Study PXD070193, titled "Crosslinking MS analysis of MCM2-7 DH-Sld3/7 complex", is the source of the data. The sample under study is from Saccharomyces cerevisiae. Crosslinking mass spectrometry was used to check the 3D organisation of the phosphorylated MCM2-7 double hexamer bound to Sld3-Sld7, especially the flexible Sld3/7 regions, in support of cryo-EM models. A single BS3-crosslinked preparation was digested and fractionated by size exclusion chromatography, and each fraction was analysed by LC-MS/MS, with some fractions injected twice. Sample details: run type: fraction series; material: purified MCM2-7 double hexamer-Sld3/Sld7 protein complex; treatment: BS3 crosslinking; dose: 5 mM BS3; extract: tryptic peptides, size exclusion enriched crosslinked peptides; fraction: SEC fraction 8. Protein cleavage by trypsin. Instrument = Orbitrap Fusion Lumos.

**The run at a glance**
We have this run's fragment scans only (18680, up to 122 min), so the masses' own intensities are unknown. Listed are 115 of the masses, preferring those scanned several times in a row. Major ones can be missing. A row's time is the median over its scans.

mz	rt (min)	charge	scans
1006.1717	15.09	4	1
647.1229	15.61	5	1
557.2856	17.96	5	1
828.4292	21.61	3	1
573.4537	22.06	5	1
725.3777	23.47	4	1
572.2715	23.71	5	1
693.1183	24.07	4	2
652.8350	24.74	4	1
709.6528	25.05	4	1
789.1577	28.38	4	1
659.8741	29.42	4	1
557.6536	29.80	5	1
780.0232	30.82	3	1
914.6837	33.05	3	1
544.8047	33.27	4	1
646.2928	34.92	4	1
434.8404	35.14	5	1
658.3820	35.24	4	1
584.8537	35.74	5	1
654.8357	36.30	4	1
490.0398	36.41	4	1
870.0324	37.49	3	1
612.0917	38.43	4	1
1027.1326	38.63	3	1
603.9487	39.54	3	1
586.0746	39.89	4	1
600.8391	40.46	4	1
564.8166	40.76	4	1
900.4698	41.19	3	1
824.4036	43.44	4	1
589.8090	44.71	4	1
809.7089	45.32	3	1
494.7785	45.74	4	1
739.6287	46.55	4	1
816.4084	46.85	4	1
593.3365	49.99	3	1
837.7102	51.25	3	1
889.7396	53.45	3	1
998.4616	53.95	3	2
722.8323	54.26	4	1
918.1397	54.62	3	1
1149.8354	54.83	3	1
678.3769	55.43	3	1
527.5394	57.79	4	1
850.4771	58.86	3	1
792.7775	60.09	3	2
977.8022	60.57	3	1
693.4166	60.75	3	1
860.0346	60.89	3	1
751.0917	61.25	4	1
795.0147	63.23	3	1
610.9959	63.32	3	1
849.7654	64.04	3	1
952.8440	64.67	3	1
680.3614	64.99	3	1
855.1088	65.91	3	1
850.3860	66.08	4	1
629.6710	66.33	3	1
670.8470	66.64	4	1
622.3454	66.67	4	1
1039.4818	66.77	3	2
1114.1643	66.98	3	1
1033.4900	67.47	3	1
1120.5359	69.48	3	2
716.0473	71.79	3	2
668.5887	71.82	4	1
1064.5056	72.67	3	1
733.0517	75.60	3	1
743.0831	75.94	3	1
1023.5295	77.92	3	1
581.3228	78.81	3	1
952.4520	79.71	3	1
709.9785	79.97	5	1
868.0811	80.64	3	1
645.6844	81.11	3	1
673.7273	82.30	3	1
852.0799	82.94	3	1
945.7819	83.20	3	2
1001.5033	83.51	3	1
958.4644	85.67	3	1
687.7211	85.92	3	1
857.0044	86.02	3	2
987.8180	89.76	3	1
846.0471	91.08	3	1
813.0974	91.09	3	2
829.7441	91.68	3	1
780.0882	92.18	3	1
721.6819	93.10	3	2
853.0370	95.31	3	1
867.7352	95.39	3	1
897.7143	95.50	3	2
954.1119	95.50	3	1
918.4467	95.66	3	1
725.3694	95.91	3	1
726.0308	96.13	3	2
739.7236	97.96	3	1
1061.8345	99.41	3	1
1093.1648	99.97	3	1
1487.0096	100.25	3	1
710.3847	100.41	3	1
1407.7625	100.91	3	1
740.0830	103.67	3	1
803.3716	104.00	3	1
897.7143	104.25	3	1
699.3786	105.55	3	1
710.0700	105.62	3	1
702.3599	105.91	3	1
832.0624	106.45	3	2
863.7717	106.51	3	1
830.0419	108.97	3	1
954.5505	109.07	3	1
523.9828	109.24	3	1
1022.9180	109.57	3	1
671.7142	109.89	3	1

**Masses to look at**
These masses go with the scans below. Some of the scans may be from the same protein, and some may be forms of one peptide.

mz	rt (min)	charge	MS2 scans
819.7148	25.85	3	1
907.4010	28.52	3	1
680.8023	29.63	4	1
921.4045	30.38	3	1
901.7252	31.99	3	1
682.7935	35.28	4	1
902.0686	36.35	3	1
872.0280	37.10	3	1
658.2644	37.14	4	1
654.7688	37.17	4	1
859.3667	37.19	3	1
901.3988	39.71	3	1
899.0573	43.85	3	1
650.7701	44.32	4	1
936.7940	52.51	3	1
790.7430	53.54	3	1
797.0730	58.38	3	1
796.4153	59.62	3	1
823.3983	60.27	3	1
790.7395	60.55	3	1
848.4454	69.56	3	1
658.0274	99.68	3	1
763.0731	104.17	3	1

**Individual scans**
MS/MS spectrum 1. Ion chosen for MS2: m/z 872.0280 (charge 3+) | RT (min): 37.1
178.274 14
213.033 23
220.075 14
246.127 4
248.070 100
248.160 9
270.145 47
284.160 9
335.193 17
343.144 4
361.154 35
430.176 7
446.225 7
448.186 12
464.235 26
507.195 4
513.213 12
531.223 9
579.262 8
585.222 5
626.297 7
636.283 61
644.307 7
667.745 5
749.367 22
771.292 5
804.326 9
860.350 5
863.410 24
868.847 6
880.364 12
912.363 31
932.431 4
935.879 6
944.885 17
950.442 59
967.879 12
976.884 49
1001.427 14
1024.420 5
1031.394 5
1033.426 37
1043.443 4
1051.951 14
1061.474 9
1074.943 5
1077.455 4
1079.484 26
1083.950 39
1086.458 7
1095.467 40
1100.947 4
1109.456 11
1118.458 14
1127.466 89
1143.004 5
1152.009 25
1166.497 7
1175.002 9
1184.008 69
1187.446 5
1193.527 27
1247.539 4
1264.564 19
Identified fragments: 248.070 (b2), 1127.466 (y21(2+)), 1184.008 (y22(2+)), 636.283 (y6), 950.442 (y9), 976.884 (y18(2+)), 1095.467 (y21-CH4SO(2+)), 1083.950 (y20(2+)), 1033.426 (y19(2+)), 361.154 (b3), 912.363 (y17(2+)), 1193.527 (y11), 464.235 (y4), 1079.484 (y10), 1152.009 (y22-CH4SO(2+)), 863.410 (y8), 749.367 (y7), 1264.564 (y12), 335.193 (y3), 944.885 (y18-CH4SO(2+)), 220.075 (a2), 1118.458 (y21-H2O(2+)), 1051.951 (y20-CH4SO(2+)), 1001.427 (y19-CH4SO(2+)), 448.186 (b4), 967.879 (y18-H2O(2+)), 880.364 (y17-CH4SO(2+)), 1175.002 (y22-H2O(2+)), 248.160 (y2), 1061.474 (y10-H2O), 531.223 (b5-H2O), 579.262 (y5), 446.225 (y4-H2O), 644.307 (b6-H2O), 430.176 (b4-H2O), 868.847 (y16(2+)), 1074.943 (y20-H2O(2+)), 1024.420 (y19-H2O(2+)), 932.431 (y9-H2O), 1247.539 (y12-NH3), 343.144 (b3-H2O)
Best match: SC[Carbamidomethyl]LSTIESESSM[Oxidation]ANESNIGDESTK + a sodium ion in place of a proton (+21.982 Da) (site open) [0.90]
Source protein: Minichromosome maintenance protein 5 (MCM5, P29496)

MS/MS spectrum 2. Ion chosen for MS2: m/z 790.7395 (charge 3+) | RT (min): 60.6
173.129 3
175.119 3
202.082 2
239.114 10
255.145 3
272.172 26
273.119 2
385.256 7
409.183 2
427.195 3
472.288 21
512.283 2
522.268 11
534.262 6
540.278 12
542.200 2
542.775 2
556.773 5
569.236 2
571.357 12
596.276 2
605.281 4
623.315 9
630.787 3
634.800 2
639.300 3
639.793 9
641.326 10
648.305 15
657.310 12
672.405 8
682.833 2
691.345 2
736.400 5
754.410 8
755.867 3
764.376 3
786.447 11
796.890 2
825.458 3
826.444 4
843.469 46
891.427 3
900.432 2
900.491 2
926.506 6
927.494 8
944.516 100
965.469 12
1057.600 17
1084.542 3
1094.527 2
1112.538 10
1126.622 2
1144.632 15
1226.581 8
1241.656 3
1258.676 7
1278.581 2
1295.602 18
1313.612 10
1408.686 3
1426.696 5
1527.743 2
Identified fragments: 944.516 (y9), 843.469 (y8), 272.172 (y2), 472.288 (y4), 1295.602 (b12-H2O), 1057.600 (y10), 1144.632 (y11), 648.305 (b12-H2O(2+)), 571.357 (y5), 657.310 (b12(2+)), 540.278 (b5), 965.469 (b9), 786.447 (y7), 522.268 (b5-H2O), 1112.538 (b10), 641.326 (b6), 1313.612 (b12), 239.114 (b2), 623.315 (b6-H2O), 672.405 (y6), 1226.581 (b11), 927.494 (y9-NH3), 754.410 (b7), 385.256 (y3), 1258.676 (y12), 926.506 (y9-H2O), 736.400 (b7-H2O), 1426.696 (b13), 556.773 (b10(2+)), 605.281 (b11-NH3(2+)), 826.444 (y8-NH3), 825.458 (y8-H2O), 891.427 (b17-H2O(2+)), 255.145 (y2-NH3), 427.195 (b4), 764.376 (b14(2+)), 755.867 (b14-NH3(2+)), 1408.686 (b13-H2O), 175.119 (y1), 1241.656 (y12-NH3), 1084.542 (a10), 512.283 (a5), 900.432 (b17(2+)), 1094.527 (b10-H2O), 1527.743 (b14), 273.119 (internal TGN), 409.183 (b4-H2O), 202.082 (internal NS), 1126.622 (y11-H2O)
Best match: HTTSITIN[Ammonia-loss]NFNSITGNTVSLPR [0.40]; or HTTSITINN[Ammonia-loss]FNSITGNTVSLPR [0.35]
The peaks do not settle the modification site.
Source protein: Minichromosome maintenance protein 5 (MCM5, P29496), if the peptide is right

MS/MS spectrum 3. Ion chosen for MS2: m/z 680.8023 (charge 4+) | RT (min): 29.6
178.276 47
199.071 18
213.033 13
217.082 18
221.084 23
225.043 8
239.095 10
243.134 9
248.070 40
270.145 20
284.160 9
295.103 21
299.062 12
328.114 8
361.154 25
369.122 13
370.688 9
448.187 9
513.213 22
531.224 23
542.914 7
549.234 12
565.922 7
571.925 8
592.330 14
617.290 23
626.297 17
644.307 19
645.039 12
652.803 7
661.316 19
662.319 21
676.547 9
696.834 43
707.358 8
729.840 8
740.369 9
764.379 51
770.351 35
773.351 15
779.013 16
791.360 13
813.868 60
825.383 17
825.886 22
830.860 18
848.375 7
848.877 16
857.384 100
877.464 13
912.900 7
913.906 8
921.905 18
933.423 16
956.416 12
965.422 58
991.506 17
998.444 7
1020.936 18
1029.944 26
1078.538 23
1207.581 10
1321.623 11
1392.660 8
Against scan 1, the neutral mass is about 106.12 Da heavier. Shared peaks include that scan's b2, b3 and b4. Shifted by that mass, divided by the ion's charge: scan 1's y16(2+) to 921.905 (y17(2+) here), y17(2+) to 965.422 (y18(2+) here), y18(2+) to 1029.944 (y19(2+) here).
Identified fragments: 857.384 (y16(2+)), 813.868 (y15(2+)), 965.422 (y18(2+)), 764.379 (y7), 696.834 (y13(2+)), 248.070 (b2), 770.351 (y14(2+)), 1029.944 (y19(2+)), 361.154 (b3), 1078.538 (y10), 531.224 (b5-H2O), 825.886 (y16-CH4SO(2+)+i), 662.319 (b6), 661.316 (y12(2+)), 644.307 (b6-H2O), 1020.936 (y19-H2O(2+)), 921.905 (y17(2+)), 217.082 (internal ES), 199.071 (internal ES-H2O), 825.383 (y16-CH4SO(2+)), 991.506 (y9), 848.877 (y16-NH3(2+)), 933.423 (y18-CH4SO(2+)), 773.351 (b7-H2O), 592.330 (y5), 791.360 (b7), 877.464 (y8), 956.416 (y18-H2O(2+)), 549.234 (b5), 1321.623 (y12), 1207.581 (y11), 243.134 (internal IE), 676.547 (prec-NH3(4+)), 448.187 (b4), 571.925 (y16(3+)), 1392.660 (y13), 707.358 (y6), 912.900 (y17-H2O(2+)), 542.914 (y15(3+)), 652.803 (y12-NH3(2+)), 848.375 (y16-H2O(2+))
Best match: SC[Carbamidomethyl]LSTIESESSM[Oxidation]ANESNIGDESTKK [0.99]
Source protein: Minichromosome maintenance protein 5 (MCM5, P29496)

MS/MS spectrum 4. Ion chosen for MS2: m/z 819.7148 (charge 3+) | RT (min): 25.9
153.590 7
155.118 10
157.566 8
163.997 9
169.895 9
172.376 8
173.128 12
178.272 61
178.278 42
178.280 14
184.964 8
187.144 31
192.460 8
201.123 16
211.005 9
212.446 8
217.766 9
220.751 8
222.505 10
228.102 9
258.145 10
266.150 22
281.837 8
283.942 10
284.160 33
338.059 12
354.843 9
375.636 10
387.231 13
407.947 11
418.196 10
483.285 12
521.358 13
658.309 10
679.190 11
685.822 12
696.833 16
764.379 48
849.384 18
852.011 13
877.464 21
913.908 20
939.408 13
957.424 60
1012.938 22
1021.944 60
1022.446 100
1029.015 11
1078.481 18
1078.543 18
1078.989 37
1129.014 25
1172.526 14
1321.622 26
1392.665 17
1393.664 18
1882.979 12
Compared with scan 3, the neutral mass is about 263.06 Da lighter. The peaks in common include scan 3's y7, y8, y10, y12, y13 and y13(2+).
Identified fragments: 1022.446 (y19(2+)+i), 1021.944 (y19(2+)), 957.424 (y18(2+)), 764.379 (y7), 1078.989 (y20(2+)+i), 284.160 (b3-H2O), 1321.622 (y12), 1129.014 (y21(2+)), 1012.938 (y19-H2O(2+)), 877.464 (y8), 913.908 (y17(2+)), 849.384 (y16(2+)), 1078.543 (y10), 1078.481 (y20(2+)), 1393.664 (y13+i), 1392.665 (y13), 201.123 (b2), 696.833 (y13(2+)), 1172.526 (y22(2+)), 173.128 (a2)
Best match: LSTIESESSMANESNIGDESTKK [0.99]
Source protein: Minichromosome maintenance protein 5 (MCM5, P29496)

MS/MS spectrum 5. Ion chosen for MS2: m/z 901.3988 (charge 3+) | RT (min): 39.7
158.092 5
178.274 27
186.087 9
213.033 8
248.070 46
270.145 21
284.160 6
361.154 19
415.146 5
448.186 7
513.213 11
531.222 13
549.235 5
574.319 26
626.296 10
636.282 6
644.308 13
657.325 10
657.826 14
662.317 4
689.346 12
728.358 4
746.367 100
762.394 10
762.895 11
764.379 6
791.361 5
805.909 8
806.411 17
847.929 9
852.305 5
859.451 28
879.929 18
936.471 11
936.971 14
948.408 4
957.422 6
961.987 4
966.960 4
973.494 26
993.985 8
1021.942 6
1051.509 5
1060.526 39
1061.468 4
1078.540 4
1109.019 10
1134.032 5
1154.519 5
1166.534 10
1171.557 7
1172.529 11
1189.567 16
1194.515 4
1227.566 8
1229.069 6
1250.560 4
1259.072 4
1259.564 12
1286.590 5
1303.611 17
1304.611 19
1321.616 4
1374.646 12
Identified fragments: none made
Best match: not identified

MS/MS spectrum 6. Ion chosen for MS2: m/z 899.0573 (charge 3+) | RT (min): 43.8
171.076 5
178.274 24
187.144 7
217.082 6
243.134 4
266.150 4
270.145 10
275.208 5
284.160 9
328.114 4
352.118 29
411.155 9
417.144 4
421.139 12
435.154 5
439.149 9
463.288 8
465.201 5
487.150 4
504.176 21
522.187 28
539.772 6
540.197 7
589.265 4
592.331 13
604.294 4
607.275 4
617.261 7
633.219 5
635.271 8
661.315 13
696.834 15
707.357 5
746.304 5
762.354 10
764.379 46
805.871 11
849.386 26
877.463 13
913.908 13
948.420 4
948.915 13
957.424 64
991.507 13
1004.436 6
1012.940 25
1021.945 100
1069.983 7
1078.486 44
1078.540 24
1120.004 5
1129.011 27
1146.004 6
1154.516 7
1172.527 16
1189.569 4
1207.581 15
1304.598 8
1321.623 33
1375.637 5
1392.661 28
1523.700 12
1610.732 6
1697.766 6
Compared with scan 3, the neutral mass is about 25.03 Da lighter. Recurring here: that scan's y8, y9, y10, y11, y12, y12(2+), y13 and y13(2+).
Identified fragments: 1021.945 (y19(2+)), 957.424 (y18(2+)), 764.379 (y7), 1078.486 (y20(2+)), 1321.623 (y12), 352.118 (b3), 1392.661 (y13), 522.187 (b5-H2O), 1129.011 (y21(2+)), 849.386 (y16(2+)), 1012.940 (y19-H2O(2+)), 1078.540 (y10), 1172.527 (y22(2+)), 696.834 (y13(2+)), 1207.581 (y11), 592.331 (y5), 991.507 (y9), 948.915 (y18-NH3(2+)), 877.463 (y8), 661.315 (y12(2+)), 913.908 (y17(2+)), 1523.700 (y14), 421.139 (b4-H2O), 805.871 (y15(2+)), 762.354 (y14(2+)), 411.155 (a4), 439.149 (b4), 463.288 (y4), 1304.598 (y12-NH3), 635.271 (b6-H2O), 540.197 (b5), 1069.983 (y20-NH3(2+)), 1610.732 (y15), 539.772 (y10(2+)), 1697.766 (y16), 217.082 (internal ES), 707.357 (y6), 1120.004 (y21-H2O(2+)), 1375.637 (y13-NH3), 275.208 (y2), 435.154 (internal ESSM), 604.294 (y11(2+)), 1189.569 (y11-H2O), 243.134 (internal IE), 948.420 (y18-H2O(2+))
Best match: SC[Trioxidation]LSTIESESSMANESNIGDESTKK [0.85]
Source protein: Minichromosome maintenance protein 5 (MCM5, P29496)

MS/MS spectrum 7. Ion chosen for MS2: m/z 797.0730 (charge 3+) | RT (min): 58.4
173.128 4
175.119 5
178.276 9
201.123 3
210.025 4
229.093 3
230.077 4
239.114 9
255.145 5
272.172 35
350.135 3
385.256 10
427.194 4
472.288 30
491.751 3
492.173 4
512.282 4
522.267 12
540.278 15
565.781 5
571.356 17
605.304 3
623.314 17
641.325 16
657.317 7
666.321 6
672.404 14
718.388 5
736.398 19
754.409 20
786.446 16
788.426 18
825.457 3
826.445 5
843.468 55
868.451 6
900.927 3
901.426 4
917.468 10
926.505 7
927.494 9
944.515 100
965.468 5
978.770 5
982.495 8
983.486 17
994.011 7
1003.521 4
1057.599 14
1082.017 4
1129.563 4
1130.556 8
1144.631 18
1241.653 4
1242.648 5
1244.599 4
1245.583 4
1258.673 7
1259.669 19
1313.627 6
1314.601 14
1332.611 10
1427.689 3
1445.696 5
Identified fragments: 944.515 (y9), 843.468 (y8), 272.172 (y2), 472.288 (y4), 754.409 (b7), 736.398 (b7-H2O), 1259.669 (y12), 1144.631 (y11), 983.486 (b9), 571.356 (y5), 623.314 (b6-H2O), 641.325 (b6), 786.446 (y7), 540.278 (b5), 1057.599 (y10), 1314.601 (b12-H2O), 672.404 (y6), 522.267 (b5-H2O), 385.256 (y3), 1332.611 (b12), 927.494 (y9-NH3), 239.114 (b2), 1130.556 (b10), 926.505 (y9-H2O), 868.451 (b8), 965.468 (b9-H2O), 175.119 (y1), 1242.648 (y12-H2O+i), 1445.696 (b13), 565.781 (b10(2+)), 826.445 (y8-NH3), 255.145 (y2-NH3), 1245.583 (b11), 230.077 (internal NN[Deamidated]), 901.426 (b17-H2O(2+)+i), 173.128 (internal SI-CO), 427.194 (b4), 1241.653 (y12-H2O), 492.173 (internal NN[Deamidated]FN[Deamidated]), 512.282 (a5), 350.135 (internal FN[Deamidated]S), 201.123 (internal SI), 825.457 (y8-H2O), 1427.689 (b13-H2O), 900.927 (b17-H2O(2+))
Best match: HTTSITINN[Deamidated]FN[Deamidated]SITGNTVSLPR [0.50]
Source protein: Minichromosome maintenance protein 5 (MCM5, P29496), if the peptide is right

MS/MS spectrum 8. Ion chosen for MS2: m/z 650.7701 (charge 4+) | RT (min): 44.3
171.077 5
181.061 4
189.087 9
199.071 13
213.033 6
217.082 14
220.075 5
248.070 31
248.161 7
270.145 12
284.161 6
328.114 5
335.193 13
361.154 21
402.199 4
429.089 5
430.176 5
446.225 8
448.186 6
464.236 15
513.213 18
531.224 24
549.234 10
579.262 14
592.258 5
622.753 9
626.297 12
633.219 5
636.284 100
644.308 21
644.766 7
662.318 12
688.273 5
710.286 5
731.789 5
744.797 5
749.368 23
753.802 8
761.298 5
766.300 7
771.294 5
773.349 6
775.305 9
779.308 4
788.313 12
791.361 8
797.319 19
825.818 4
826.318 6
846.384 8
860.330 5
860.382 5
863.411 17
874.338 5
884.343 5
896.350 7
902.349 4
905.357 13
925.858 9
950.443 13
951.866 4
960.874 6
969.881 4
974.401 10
Against scan 1, the neutral mass is about 14.01 Da lighter. Shared peaks include scan 1's y2, y3, y4, y5, y6, y7, y8 and y9. Moved by the same mass, divided by the ion's charge: that scan's y17(2+) to 905.357, y18(2+) to 969.881.
Identified fragments: 636.284 (y6), 248.070 (b2), 531.224 (b5-H2O), 749.368 (y7), 361.154 (b3), 644.308 (b6-H2O), 797.319 (y15(2+)), 863.411 (y8), 464.236 (y4), 579.262 (y5), 217.082 (internal ES), 950.443 (y9), 199.071 (internal ES-H2O), 905.357 (y17(2+)), 335.193 (y3), 662.318 (b6), 788.313 (y15-H2O(2+)), 549.234 (b5), 189.087 (internal ST), 791.361 (b7), 446.225 (y4-H2O), 846.384 (y8-NH3), 753.802 (y14(2+)), 248.161 (y2), 644.766 (y12(2+)), 896.350 (y17-H2O(2+)), 448.186 (b4), 960.874 (y18-H2O(2+)), 773.349 (b7-H2O), 744.797 (y14-H2O(2+)), 220.075 (a2), 860.382 (b8-H2O), 710.286 (y13(2+)), 171.077 (internal ST-H2O), 430.176 (b4-H2O), 969.881 (y18(2+))
Best match: SC[Carbamidomethyl]LSTIESESSMANESNIGDESTK and an aluminium ion in place of three protons (+23.958 Da), position not fixed by the fragments [0.90]
Source protein: Minichromosome maintenance protein 5 (MCM5, P29496)

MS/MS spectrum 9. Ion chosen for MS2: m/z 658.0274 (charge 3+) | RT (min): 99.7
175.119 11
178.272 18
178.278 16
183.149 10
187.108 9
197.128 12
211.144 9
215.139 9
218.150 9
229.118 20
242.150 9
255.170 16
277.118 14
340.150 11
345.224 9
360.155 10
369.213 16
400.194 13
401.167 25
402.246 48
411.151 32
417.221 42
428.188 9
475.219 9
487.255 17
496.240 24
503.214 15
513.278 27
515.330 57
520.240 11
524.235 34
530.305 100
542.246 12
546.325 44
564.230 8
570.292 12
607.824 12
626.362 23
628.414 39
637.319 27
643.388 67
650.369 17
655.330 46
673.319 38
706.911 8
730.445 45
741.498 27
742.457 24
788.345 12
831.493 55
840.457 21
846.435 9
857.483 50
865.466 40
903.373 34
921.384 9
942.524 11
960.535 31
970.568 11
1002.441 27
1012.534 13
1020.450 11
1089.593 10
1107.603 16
Identified fragments: 831.493 (y8), 655.330 (b6), 730.445 (y7), 546.325 (y5), 865.466 (b8), 524.235 (b5-H2O), 411.151 (b4-H2O), 960.535 (y9), 637.319 (b6-H2O), 650.369 (y12-H2O(2+)), 487.255 (internal PLFE), 1107.603 (y10), 1012.534 (b9), 542.246 (b5), 942.524 (y9-H2O), 1089.593 (y10-H2O), 218.150 (y2), 706.911 (y13-H2O(2+))
Best match: EPSDIIPLFETAITQVAK [0.90]
Source protein: Minichromosome maintenance protein 5 (MCM5, P29496)

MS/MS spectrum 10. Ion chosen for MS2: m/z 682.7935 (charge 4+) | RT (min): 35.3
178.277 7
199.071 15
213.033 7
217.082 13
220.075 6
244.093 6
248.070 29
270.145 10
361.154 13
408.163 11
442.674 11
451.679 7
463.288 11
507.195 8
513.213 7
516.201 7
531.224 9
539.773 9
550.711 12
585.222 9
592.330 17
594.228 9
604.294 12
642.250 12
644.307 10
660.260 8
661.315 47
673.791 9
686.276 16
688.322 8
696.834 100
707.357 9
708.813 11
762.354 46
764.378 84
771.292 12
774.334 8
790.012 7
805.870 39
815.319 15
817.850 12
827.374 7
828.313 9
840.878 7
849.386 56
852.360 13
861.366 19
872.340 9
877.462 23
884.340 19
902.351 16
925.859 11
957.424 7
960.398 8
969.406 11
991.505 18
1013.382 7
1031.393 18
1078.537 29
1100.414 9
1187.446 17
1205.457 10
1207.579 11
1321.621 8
Against scan 8, this peptide measures about 128.09 Da heavier. Recurring here: scan 8's b2 and b3. Moved by the same mass: scan 8's y3 to 463.288 (y4 here), y4 to 592.330 (y5 here), y5 to 707.357 (y6 here), y6 to 764.378 (y7 here), y7 to 877.462 (y8 here).
Identified fragments: 696.834 (y13(2+)), 764.378 (y7), 849.386 (y16(2+)), 661.315 (y12(2+)), 762.354 (y14(2+)), 805.870 (y15(2+)), 1078.537 (y10), 248.070 (b2), 877.462 (y8), 884.340 (b8-H2O), 991.505 (y9), 1031.393 (b9), 1187.446 (b11-H2O), 592.330 (y5), 902.351 (b8), 815.319 (b7), 199.071 (internal SE-H2O), 361.154 (b3), 217.082 (internal SE), 604.294 (y11(2+)), 1207.579 (y11), 463.288 (y4), 644.307 (b6-H2O), 1205.457 (b11), 707.357 (y6), 539.773 (y10(2+)), 1100.414 (b10-H2O), 531.224 (b5-H2O), 688.322 (y13-NH3(2+)), 1321.621 (y12), 790.012 (y22(3+)), 1013.382 (b9-H2O), 957.424 (y18(2+)), 840.878 (y16-NH3(2+)), 220.075 (a2), 244.093 (internal NE)
Best match: SC[Carbamidomethyl]LSTIESESSMANESNIGDESTKK and an aluminium ion in place of three protons (+23.958 Da), position not fixed by the fragments [0.90]
Source protein: Minichromosome maintenance protein 5 (MCM5, P29496)

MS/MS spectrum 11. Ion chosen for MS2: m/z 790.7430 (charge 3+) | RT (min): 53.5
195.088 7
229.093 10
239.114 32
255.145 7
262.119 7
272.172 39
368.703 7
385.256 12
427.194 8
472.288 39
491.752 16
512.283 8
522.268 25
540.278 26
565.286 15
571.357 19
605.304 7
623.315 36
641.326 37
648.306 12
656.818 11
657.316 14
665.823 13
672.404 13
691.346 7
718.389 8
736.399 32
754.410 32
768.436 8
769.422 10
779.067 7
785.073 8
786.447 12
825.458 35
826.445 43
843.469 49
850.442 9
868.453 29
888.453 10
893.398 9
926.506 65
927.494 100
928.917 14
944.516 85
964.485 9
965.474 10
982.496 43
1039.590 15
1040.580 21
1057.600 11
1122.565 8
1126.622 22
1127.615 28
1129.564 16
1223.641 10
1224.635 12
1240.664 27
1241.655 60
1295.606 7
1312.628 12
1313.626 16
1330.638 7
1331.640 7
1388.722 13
Identified fragments: none made
Best match: unassigned

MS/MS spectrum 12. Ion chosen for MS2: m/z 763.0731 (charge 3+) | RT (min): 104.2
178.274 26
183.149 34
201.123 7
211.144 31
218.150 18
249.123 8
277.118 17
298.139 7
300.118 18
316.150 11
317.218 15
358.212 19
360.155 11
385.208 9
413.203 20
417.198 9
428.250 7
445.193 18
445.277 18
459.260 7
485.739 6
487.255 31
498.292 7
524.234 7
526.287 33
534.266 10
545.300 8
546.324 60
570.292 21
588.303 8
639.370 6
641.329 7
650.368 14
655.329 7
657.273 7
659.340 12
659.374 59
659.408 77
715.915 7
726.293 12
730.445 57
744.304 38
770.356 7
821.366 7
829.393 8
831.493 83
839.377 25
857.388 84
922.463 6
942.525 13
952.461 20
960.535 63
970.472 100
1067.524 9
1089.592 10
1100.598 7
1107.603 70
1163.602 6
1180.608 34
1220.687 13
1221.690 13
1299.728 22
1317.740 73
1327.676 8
Relative to scan 9, this peptide measures about 315.14 Da heavier. Recurring here: scan 9's y2, y5, y7, y8, y9 and y10. Moved by the same mass: that scan's b5 to 857.388 (b8 here), b6 to 970.472 (b9 here), b8 to 1180.608 (b11 here), b9 to 1327.676 (b12 here).
Identified fragments: 970.472 (b9), 857.388 (b8), 831.493 (y8), 659.408 (y6), 1317.740 (y12), 1107.603 (y10), 960.535 (y9), 546.324 (y5), 659.374 (y12(2+)), 730.445 (y7), 744.304 (b7), 1180.608 (b11), 183.149 (internal IP-CO), 526.287 (internal PSDII), 487.255 (internal PLFE), 211.144 (internal IP), 839.377 (b8-H2O), 1299.728 (y12-H2O), 413.203 (internal PSDI), 952.461 (b9-H2O), 358.212 (internal PLF), 218.150 (y2), 445.193 (b4), 445.277 (y4), 300.118 (internal PSD), 277.118 (internal FE), 317.218 (y3), 650.368 (y12-H2O(2+)), 1221.690 (y11+i), 1220.687 (y11), 942.525 (y9-H2O), 726.293 (b7-H2O), 659.340 (internal PLFETA), 316.150 (b3), 1089.592 (y10-H2O), 1067.524 (b10), 417.198 (a4), 249.123 (internal FE-CO), 545.300 (y10-H2O(2+)), 588.303 (internal PLFET), 829.393 (a8), 1327.676 (b12), 524.234 (b5-H2O), 298.139 (b3-H2O), 201.123 (b2), 715.915 (y13(2+)), 428.250 (y4-NH3)
Best match: LSDEPSDIIPLFETAITQVAK [0.99]
Source protein: Minichromosome maintenance protein 5 (MCM5, P29496)

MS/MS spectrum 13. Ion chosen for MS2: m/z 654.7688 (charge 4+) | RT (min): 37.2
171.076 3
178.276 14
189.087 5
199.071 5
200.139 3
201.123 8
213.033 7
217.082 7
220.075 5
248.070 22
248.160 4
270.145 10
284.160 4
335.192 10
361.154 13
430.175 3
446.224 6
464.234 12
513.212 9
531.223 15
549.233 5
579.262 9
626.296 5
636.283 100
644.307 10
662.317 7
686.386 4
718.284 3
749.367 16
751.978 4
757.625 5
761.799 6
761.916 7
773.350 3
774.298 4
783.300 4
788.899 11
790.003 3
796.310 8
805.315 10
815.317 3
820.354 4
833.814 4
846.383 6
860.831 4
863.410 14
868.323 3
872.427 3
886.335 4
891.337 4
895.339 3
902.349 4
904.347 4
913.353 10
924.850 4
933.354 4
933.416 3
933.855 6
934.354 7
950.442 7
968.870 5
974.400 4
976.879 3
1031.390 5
Relative to scan 8, this peptide measures about 15.99 Da heavier. The peaks in common include scan 8's y2, y3, y4, y5, y6, y7, y8 and y9.
Identified fragments: 636.283 (y6), 248.070 (b2), 749.367 (y7), 531.223 (b5-H2O), 863.410 (y8), 361.154 (b3), 464.234 (y4), 644.307 (b6-H2O), 335.192 (y3), 579.262 (y5), 201.123 (internal LS), 950.442 (y9), 662.317 (b6), 217.082 (internal SE), 846.383 (y8-NH3), 446.224 (y4-H2O), 199.071 (internal SE-H2O), 1031.390 (b9), 549.233 (b5), 189.087 (internal ST), 968.870 (y18-H2O(2+)), 220.075 (a2), 902.349 (b8), 248.160 (y2), 430.175 (b4-H2O), 171.076 (internal ST-H2O), 815.317 (b7), 933.416 (y9-NH3)
Best match: SC[Carbamidomethyl]LSTIESESSM[Oxidation]ANESNIGDESTK + an aluminium ion in place of three protons (+23.958 Da) (site open) [0.90]
Source protein: Minichromosome maintenance protein 5 (MCM5, P29496)

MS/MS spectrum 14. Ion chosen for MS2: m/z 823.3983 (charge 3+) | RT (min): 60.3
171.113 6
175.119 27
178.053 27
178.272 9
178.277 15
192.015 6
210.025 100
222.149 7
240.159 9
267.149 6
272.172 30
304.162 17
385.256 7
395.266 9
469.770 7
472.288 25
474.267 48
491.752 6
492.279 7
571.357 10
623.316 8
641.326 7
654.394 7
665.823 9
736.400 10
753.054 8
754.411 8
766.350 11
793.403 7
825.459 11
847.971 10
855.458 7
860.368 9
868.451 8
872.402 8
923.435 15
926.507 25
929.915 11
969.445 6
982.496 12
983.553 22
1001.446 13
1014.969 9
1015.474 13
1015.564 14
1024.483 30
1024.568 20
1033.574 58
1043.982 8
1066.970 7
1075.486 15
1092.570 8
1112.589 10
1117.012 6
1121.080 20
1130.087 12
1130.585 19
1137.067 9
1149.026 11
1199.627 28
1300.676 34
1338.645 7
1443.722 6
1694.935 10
Identified fragments: 272.172 (y2), 1024.483 (y9), 175.119 (y1), 926.507 (y9-H3PO4), 472.288 (y4), 923.435 (y8), 982.496 (b9), 825.459 (y8-H3PO4), 571.357 (y5), 736.400 (b7-H2O), 665.823 (b12(2+)), 754.411 (b7), 868.451 (b8), 623.316 (b6-H2O), 1338.645 (y12), 385.256 (y3), 654.394 (y6-H3PO4), 641.326 (b6), 1443.722 (b13), 491.752 (b9(2+))
Best match: HTTSITINNFNSITGNT[Phospho]VSLPR at M+1 [0.50]; or HTTSITINNFN[Deamidated]SITGNT[Phospho]VSLPR [0.40]
Either deamidation, or the instrument picked a heavier isotope.
Source protein: Minichromosome maintenance protein 5 (MCM5, P29496)

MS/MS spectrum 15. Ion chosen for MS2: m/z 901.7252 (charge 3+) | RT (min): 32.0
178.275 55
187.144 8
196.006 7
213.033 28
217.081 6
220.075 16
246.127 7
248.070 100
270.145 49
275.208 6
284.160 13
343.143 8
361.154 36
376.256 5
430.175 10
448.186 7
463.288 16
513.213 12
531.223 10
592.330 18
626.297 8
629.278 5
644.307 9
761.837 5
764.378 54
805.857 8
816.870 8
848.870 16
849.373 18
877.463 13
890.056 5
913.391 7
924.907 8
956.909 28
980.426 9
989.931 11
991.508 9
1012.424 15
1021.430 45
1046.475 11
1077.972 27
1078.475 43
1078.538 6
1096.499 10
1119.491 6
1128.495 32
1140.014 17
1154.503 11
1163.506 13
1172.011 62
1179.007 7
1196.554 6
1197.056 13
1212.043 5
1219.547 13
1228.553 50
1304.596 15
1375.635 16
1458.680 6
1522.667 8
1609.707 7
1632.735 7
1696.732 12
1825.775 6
Relative to scan 3, the neutral mass is about 17.03 Da lighter. Shared peaks include scan 3's b2, b3, b4, y5, y7, y8, y9 and y10. Moved by the same mass, divided by the ion's charge: that scan's y12 to 1304.596, y13 to 1375.635, y14(2+) to 761.837, y16(2+) to 848.870, y17(2+) to 913.391.
Identified fragments: 248.070 (b2), 1172.011 (y22(2+)), 764.378 (y7), 1228.553 (y23(2+)), 1021.430 (y19(2+)), 1078.475 (y20(2+)+i), 361.154 (b3), 1128.495 (y21(2+)), 956.909 (y18(2+)), 1077.972 (y20(2+)), 849.373 (y16(2+)+i), 592.330 (y5), 1140.014 (y22-CH4SO(2+)), 220.075 (a2), 848.870 (y16(2+)), 463.288 (y4), 1375.635 (y13), 1012.424 (y19-H2O(2+)), 1304.596 (y12), 877.463 (y8), 1219.547 (y23-H2O(2+)), 1197.056 (y23-CH4SO(2+)+i), 1696.732 (y16), 531.223 (b5-H2O), 430.175 (b4-H2O), 1096.499 (y21-CH4SO(2+)), 991.508 (y9), 644.307 (b6-H2O), 343.143 (b3-H2O), 1522.667 (y14), 816.870 (y16-CH4SO(2+)), 924.907 (y18-CH4SO(2+)), 1609.707 (y15), 1632.735 (y16-CH4SO), 448.186 (b4), 913.391 (y17(2+)), 1458.680 (y14-CH4SO), 1078.538 (y10), 1196.554 (y23-CH4SO(2+)), 275.208 (y2), 1119.491 (y21-H2O(2+)), 217.081 (internal ES), 1825.775 (y17), 376.256 (y3), 761.837 (y14(2+))
Best match: SC[Carbamidomethyl]LSTIESESSM[Oxidation]AN[Ammonia-loss]ESNIGDESTKK [0.70]
Source protein: Minichromosome maintenance protein 5 (MCM5, P29496), if the peptide is right

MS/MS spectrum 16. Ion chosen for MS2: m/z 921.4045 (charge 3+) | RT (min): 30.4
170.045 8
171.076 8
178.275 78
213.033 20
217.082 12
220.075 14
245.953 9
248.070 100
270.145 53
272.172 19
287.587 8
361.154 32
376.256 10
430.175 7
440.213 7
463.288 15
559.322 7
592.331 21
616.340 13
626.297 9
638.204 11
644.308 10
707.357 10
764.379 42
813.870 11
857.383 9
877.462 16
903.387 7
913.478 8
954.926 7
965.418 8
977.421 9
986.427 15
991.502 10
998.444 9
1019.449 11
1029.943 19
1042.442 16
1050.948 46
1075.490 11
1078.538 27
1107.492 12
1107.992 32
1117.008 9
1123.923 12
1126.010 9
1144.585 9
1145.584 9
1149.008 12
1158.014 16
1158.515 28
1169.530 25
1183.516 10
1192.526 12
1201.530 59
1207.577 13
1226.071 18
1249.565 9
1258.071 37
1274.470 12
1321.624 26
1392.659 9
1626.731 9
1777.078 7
Identified fragments: none made
Best match: no confident match

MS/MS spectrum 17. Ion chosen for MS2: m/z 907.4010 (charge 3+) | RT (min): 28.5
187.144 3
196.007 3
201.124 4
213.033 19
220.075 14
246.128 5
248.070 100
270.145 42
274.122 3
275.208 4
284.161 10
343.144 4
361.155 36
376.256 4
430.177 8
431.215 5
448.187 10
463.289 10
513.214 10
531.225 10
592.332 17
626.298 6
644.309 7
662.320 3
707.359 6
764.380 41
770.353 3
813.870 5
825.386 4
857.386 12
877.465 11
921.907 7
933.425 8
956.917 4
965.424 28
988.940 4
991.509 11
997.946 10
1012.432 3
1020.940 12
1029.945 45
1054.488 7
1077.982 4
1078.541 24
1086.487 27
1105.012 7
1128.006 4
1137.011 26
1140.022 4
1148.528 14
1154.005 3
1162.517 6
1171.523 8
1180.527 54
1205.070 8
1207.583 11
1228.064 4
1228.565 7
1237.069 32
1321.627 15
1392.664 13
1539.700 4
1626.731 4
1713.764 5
Same neutral mass as scan 3, at another charge. Recurring here: scan 3's y12, y13, y14(2+), y15(2+), y16(2+), y17(2+), y18(2+) and y19(2+).
Identified fragments: 248.070 (b2), 1180.527 (y22(2+)), 1029.945 (y19(2+)), 764.380 (y7), 361.155 (b3), 1237.069 (y23(2+)), 965.424 (y18(2+)), 1086.487 (y20(2+)), 1137.011 (y21(2+)), 1078.541 (y10), 592.332 (y5), 1321.627 (y12), 1148.528 (y22-CH4SO(2+)), 220.075 (a2), 1392.664 (y13), 1020.940 (y19-H2O(2+)), 857.386 (y16(2+)), 991.509 (y9), 877.465 (y8), 1207.583 (y11), 997.946 (y19-CH4SO(2+)), 463.289 (y4), 448.187 (b4), 531.225 (b5-H2O), 430.177 (b4-H2O), 1205.070 (y23-CH4SO(2+)), 933.425 (y18-CH4SO(2+)), 1171.523 (y22-H2O(2+)), 921.907 (y17(2+)), 644.309 (b6-H2O), 1054.488 (y20-CH4SO(2+)), 1228.565 (y23-NH3(2+)), 1105.012 (y21-CH4SO(2+)), 707.359 (y6), 813.870 (y15(2+)), 246.128 (internal C[Carbamidomethyl]L-CO), 1713.764 (y16), 431.215 (internal STIE), 275.208 (y2), 376.256 (y3), 343.144 (b3-H2O), 1228.064 (y23-H2O(2+)), 956.917 (y18-NH3(2+)), 1077.982 (y20-NH3(2+)), 1626.731 (y15), 201.124 (internal LS), 1539.700 (y14), 1128.006 (y21-H2O(2+)), 825.386 (y16-CH4SO(2+)), 770.353 (y14(2+)), 274.122 (internal C[Carbamidomethyl]L), 662.320 (b6)
Best match: SC[Carbamidomethyl]LSTIESESSM[Oxidation]ANESNIGDESTKK [0.99]
Source protein: Minichromosome maintenance protein 5 (MCM5, P29496)

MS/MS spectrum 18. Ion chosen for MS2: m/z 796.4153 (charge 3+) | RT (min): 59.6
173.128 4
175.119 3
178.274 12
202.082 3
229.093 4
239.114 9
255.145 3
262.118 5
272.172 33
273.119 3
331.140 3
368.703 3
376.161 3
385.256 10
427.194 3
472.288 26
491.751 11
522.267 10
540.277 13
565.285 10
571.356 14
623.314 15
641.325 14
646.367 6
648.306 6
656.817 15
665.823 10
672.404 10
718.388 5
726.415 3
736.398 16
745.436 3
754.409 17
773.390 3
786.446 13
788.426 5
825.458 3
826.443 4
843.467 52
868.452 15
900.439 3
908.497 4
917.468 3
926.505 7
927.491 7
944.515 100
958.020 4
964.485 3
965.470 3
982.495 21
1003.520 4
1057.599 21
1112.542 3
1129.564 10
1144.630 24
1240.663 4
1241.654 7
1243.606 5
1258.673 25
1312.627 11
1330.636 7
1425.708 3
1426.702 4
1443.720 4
Identified fragments: 944.515 (y9), 843.467 (y8), 272.172 (y2), 472.288 (y4), 1258.673 (y12), 1144.630 (y11), 982.495 (b9), 1057.599 (y10), 754.409 (b7), 736.398 (b7-H2O), 623.314 (b6-H2O), 868.452 (b8), 656.817 (b12-H2O(2+)), 571.356 (y5), 641.325 (b6), 540.277 (b5), 786.446 (y7), 491.751 (b9(2+)), 1312.627 (b12-H2O), 1129.564 (b10), 672.404 (y6), 665.823 (b12(2+)), 565.285 (b10(2+)), 385.256 (y3), 522.267 (b5-H2O), 239.114 (b2), 1330.636 (b12), 926.505 (y9-H2O), 927.491 (y9-NH3), 1241.654 (y12-NH3), 1243.606 (b11), 262.118 (internal NF), 229.093 (internal NN), 1443.720 (b13), 1240.663 (y12-H2O), 1426.702 (b13-NH3), 826.443 (y8-NH3), 273.119 (internal TGN), 1425.708 (b13-H2O), 427.194 (b4), 964.485 (b9-H2O), 175.119 (y1), 726.415 (a7), 376.161 (internal NNF), 900.439 (b17-NH3(2+)), 368.703 (b7-H2O(2+)), 255.145 (y2-NH3), 965.470 (b9-NH3), 202.082 (internal NS), 1112.542 (b10-NH3), 825.458 (y8-H2O)
Best match: HTTSITINNFNSITGNTVSLPR [0.99]
Source protein: Minichromosome maintenance protein 5 (MCM5, P29496)

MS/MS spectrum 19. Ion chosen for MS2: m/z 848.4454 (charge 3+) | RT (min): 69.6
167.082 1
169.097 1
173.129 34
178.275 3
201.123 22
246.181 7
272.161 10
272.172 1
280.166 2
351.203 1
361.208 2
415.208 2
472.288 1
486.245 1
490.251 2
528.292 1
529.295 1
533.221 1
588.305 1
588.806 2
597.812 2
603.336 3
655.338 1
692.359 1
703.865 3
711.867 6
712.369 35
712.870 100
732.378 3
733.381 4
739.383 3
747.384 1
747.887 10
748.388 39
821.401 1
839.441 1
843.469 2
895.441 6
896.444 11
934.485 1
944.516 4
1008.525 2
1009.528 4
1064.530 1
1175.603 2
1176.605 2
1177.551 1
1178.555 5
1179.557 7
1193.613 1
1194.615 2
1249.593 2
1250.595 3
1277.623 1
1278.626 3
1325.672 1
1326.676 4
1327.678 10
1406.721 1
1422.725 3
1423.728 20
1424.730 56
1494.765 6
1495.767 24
Relative to scan 18, this peptide measures about 156.09 Da heavier. Recurring here: scan 18's y2, y4, y8 and y9.
Identified fragments: 944.516 (y9), 1176.605 (b22-NH3(2+)), 843.469 (y8), 272.172 (y2), 472.288 (y4)
Best match: RHTTSITINNFNSITGNTVSLPR [0.60]
Source protein: Minichromosome maintenance protein 5 (MCM5, P29496), if the peptide is right

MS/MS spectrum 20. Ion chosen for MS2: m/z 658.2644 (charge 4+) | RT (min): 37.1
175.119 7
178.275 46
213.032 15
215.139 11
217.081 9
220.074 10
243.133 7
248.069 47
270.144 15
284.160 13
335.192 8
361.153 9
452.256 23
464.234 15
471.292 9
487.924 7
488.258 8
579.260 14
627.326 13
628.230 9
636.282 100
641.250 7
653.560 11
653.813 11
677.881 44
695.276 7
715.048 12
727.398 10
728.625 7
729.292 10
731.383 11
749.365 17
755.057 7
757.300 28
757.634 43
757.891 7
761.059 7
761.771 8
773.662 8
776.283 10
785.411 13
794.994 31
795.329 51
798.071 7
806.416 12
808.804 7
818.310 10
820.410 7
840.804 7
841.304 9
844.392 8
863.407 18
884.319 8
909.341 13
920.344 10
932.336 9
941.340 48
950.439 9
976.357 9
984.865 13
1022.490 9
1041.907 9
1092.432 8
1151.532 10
Identified fragments: 636.282 (y6), 248.069 (b2), 863.407 (y8), 749.365 (y7), 464.234 (y4), 579.260 (y5), 984.865 (y18(2+)), 920.344 (y17(2+)), 220.074 (a2), 361.153 (b3), 950.439 (y9), 976.357 (y18-NH3(2+)), 335.192 (y3)
Best match: SC[Carbamidomethyl]LSTIESESSM[Oxidation]ANESNIGDESTK and a calcium ion in place of two protons (+37.947 Da), position not fixed by the fragments [0.40]
Source protein: Minichromosome maintenance protein 5 (MCM5, P29496), if the peptide is right

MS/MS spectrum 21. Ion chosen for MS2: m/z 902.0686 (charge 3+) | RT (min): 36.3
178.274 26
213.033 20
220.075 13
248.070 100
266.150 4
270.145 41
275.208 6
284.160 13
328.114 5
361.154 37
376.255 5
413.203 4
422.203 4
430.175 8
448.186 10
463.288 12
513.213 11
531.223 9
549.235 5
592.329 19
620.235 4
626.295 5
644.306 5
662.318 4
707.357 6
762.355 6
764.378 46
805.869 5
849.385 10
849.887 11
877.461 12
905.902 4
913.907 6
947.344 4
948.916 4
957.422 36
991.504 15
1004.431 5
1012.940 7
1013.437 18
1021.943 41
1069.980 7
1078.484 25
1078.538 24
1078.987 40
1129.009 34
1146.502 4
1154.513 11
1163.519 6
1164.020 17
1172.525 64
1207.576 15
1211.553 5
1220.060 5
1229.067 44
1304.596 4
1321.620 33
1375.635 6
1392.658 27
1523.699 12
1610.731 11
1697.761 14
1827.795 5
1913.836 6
Against scan 6, this peptide measures about 9.03 Da heavier. Recurring here: that scan's y16, y16(2+), y17(2+), y18(2+), y19(2+), y20(2+), y21(2+) and y22(2+). Moved by the same mass: that scan's b3 to 361.154, b4 to 448.186, b5 to 549.235.
Identified fragments: 248.070 (b2), 1172.525 (y22(2+)), 764.378 (y7), 1229.067 (y23(2+)), 1021.943 (y19(2+)), 1078.987 (y20(2+)+i), 361.154 (b3), 957.422 (y18(2+)), 1129.009 (y21(2+)), 1321.620 (y12), 1392.658 (y13), 1078.484 (y20(2+)), 1078.538 (y10), 592.329 (y5), 1013.437 (y19-NH3(2+)), 1164.020 (y22-NH3(2+)), 1207.576 (y11), 991.504 (y9), 1697.761 (y16), 220.075 (a2), 463.288 (y4), 1523.699 (y14), 877.461 (y8), 849.887 (y16(2+)+i), 1610.731 (y15), 448.186 (b4), 849.385 (y16(2+)), 531.223 (b5-H2O), 430.175 (b4-H2O), 1012.940 (y19-H2O(2+)), 1069.980 (y20-NH3(2+)), 1375.635 (y13-NH3), 275.208 (y2), 1913.836 (y18), 913.907 (y17(2+)), 707.357 (y6), 762.355 (y14(2+)), 1163.519 (y22-H2O(2+)), 644.306 (b6-H2O), 1220.060 (y23-H2O(2+)), 805.869 (y15(2+)), 376.255 (y3), 549.235 (b5), 1304.596 (y12-NH3), 948.916 (y18-NH3(2+)), 662.318 (b6)
Best match: SC[Carbamidomethyl]LSTIESESSMANESNIGDESTKK [0.99]
Source protein: Minichromosome maintenance protein 5 (MCM5, P29496)

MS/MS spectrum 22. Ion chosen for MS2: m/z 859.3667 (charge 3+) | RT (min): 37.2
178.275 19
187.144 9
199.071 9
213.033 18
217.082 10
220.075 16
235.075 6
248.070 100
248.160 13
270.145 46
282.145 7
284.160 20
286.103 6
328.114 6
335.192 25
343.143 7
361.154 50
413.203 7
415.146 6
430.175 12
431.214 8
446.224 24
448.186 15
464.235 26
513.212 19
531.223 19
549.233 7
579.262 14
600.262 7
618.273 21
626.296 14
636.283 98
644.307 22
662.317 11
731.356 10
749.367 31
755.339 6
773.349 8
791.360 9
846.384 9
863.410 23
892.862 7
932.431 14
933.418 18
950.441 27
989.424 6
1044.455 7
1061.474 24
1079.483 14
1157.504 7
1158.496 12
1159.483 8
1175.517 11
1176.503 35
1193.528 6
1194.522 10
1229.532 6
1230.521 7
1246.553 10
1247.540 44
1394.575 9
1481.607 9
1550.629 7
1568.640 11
Against scan 8, the neutral mass is about 23.97 Da lighter. Shared peaks include scan 8's y2, y3, y4, y5, y6, y7, y8 and y9.
Identified fragments: 248.070 (b2), 636.283 (y6), 361.154 (b3), 1247.540 (y12-NH3), 1176.503 (y11-NH3), 749.367 (y7), 950.441 (y9), 464.235 (y4), 335.192 (y3), 1061.474 (y10-H2O), 446.224 (y4-H2O), 863.410 (y8), 644.307 (b6-H2O), 618.273 (y6-H2O), 531.223 (b5-H2O), 933.418 (y9-NH3), 220.075 (a2), 448.186 (b4), 579.262 (y5), 932.431 (y9-H2O), 1079.483 (y10), 248.160 (y2), 430.175 (b4-H2O), 1175.517 (y11-H2O), 662.317 (b6), 1246.553 (y12-H2O), 217.082 (internal ES), 731.356 (y7-H2O), 199.071 (internal ES-H2O), 846.384 (y8-NH3), 791.360 (b7), 431.214 (internal STIE), 773.349 (b7-H2O), 343.143 (b3-H2O), 549.233 (b5), 1193.528 (y11), 989.424 (b9-H2O)
Best match: SC[Carbamidomethyl]LSTIESESSMANESNIGDESTK [0.99]
Source protein: Minichromosome maintenance protein 5 (MCM5, P29496)

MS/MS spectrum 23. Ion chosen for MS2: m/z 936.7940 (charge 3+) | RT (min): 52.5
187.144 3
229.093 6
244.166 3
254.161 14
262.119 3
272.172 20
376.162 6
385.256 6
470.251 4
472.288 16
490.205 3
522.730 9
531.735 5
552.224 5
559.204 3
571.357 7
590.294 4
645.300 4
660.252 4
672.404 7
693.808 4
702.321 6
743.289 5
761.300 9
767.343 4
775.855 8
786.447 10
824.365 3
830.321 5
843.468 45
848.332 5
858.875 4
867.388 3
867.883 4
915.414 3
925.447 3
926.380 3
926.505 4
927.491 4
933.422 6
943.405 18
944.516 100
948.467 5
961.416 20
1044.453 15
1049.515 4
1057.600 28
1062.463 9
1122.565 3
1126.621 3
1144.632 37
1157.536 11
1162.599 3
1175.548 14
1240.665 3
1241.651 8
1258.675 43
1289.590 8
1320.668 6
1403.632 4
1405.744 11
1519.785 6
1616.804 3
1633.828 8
Compared with scan 18, this peptide measures about 421.14 Da heavier. Shared peaks include scan 18's y5, y6, y7, y8, y9, y10, y11 and y12. Shifted by that mass: scan 18's b2 to 660.252 (b5 here), b4 to 848.332 (b7 here), b5 to 961.416 (b8 here), b6 to 1062.463 (b9 here), b7 to 1175.548 (b10 here).
Identified fragments: 944.516 (y9), 843.468 (y8), 1258.675 (y12), 1144.632 (y11), 1057.600 (y10), 961.416 (b8), 272.172 (y2), 943.405 (b8-H2O), 472.288 (y4), 1044.453 (b9-H2O), 254.161 (y2-H2O), 1175.548 (b10), 1405.744 (y13), 1157.536 (b10-H2O), 786.447 (y7), 522.730 (b9-H2O(2+)), 761.300 (b6), 1062.463 (b9), 775.855 (b13(2+)), 1289.590 (b11), 1241.651 (y12-NH3), 1633.828 (y15), 571.357 (y5), 672.404 (y6), 702.321 (b12(2+)), 376.162 (internal NNF), 229.093 (internal NN), 1519.785 (y14), 385.256 (y3), 933.422 (a8), 531.735 (b9(2+)), 848.332 (b7), 743.289 (b6-H2O), 830.321 (b7-H2O), 927.491 (y9-NH3), 1403.632 (b12), 867.883 (b15-NH3(2+)), 660.252 (b5), 693.808 (b12-NH3(2+)), 767.343 (b13-NH3(2+)), 645.300 (b11(2+)), 926.505 (y9-H2O), 867.388 (b15-H2O(2+)), 824.365 (b14-NH3(2+)), 1616.804 (y15-NH3), 1240.665 (y12-H2O), 262.119 (internal NF), 1126.621 (y11-H2O), 559.204 (b4), 490.205 (internal NNFN)
Best match: NC[Trioxidation]RHTTSITINNFNSITGNTVSLPR [0.85]
Source protein: Minichromosome maintenance protein 5 (MCM5, P29496)

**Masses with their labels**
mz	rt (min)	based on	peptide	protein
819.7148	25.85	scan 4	LSTIESESSMANESNIGDESTKK	MCM5
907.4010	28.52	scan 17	SC[Carbamidomethyl]LSTIESESSM[Oxidation]ANESNIGDESTKK	MCM5
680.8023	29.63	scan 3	SC[Carbamidomethyl]LSTIESESSM[Oxidation]ANESNIGDESTKK	MCM5
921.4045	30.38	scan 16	no label	-
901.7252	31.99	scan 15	SC[Carbamidomethyl]LSTIESESSM[Oxidation]AN[Ammonia-loss]ESNIGDESTKK (uncertain)	MCM5, if the peptide is right
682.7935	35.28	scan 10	SC[Carbamidomethyl]LSTIESESSMANESNIGDESTKK, carrying an aluminium ion in place of three protons (+23.958 Da) at an undetermined site	MCM5
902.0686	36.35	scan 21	SC[Carbamidomethyl]LSTIESESSMANESNIGDESTKK	MCM5
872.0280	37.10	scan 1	SC[Carbamidomethyl]LSTIESESSM[Oxidation]ANESNIGDESTK with a sodium ion in place of a proton (+21.982 Da) (unlocalised)	MCM5
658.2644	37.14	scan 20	SC[Carbamidomethyl]LSTIESESSM[Oxidation]ANESNIGDESTK, carrying a calcium ion in place of two protons (+37.947 Da) at an undetermined site (only a guess)	MCM5, if the peptide is right
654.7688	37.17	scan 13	SC[Carbamidomethyl]LSTIESESSM[Oxidation]ANESNIGDESTK with an aluminium ion in place of three protons (+23.958 Da) (unlocalised)	MCM5
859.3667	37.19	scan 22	SC[Carbamidomethyl]LSTIESESSMANESNIGDESTK	MCM5
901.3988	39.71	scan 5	no label	-
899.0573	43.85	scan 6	SC[Trioxidation]LSTIESESSMANESNIGDESTKK	MCM5
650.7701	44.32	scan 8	SC[Carbamidomethyl]LSTIESESSMANESNIGDESTK + an aluminium ion in place of three protons (+23.958 Da) (site open)	MCM5
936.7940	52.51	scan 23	NC[Trioxidation]RHTTSITINNFNSITGNTVSLPR	MCM5
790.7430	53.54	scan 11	no label	-
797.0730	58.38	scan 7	HTTSITINN[Deamidated]FN[Deamidated]SITGNTVSLPR (uncertain)	MCM5, if the peptide is right
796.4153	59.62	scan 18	HTTSITINNFNSITGNTVSLPR	MCM5
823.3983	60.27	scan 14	HTTSITINNFNSITGNT[Phospho]VSLPR at M+1 (uncertain)	MCM5
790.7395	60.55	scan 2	HTTSITIN[Ammonia-loss]NFNSITGNTVSLPR (only a guess)	MCM5, if the peptide is right
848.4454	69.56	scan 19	RHTTSITINNFNSITGNTVSLPR (uncertain)	MCM5, if the peptide is right
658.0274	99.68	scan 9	EPSDIIPLFETAITQVAK	MCM5
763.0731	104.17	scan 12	LSDEPSDIIPLFETAITQVAK	MCM5

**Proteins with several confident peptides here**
- Scans 1, 3, 4, 6, 8, 9, 10, 12, 13, 14, 17, 18, 21, 22 and 23: 7 peptides of Minichromosome maintenance protein 5 (MCM5, P29496). These scans cover residues 79-99 and 185-234 of its 775 residues. Scans 2, 7, 15, 19 and 20 may belong here too.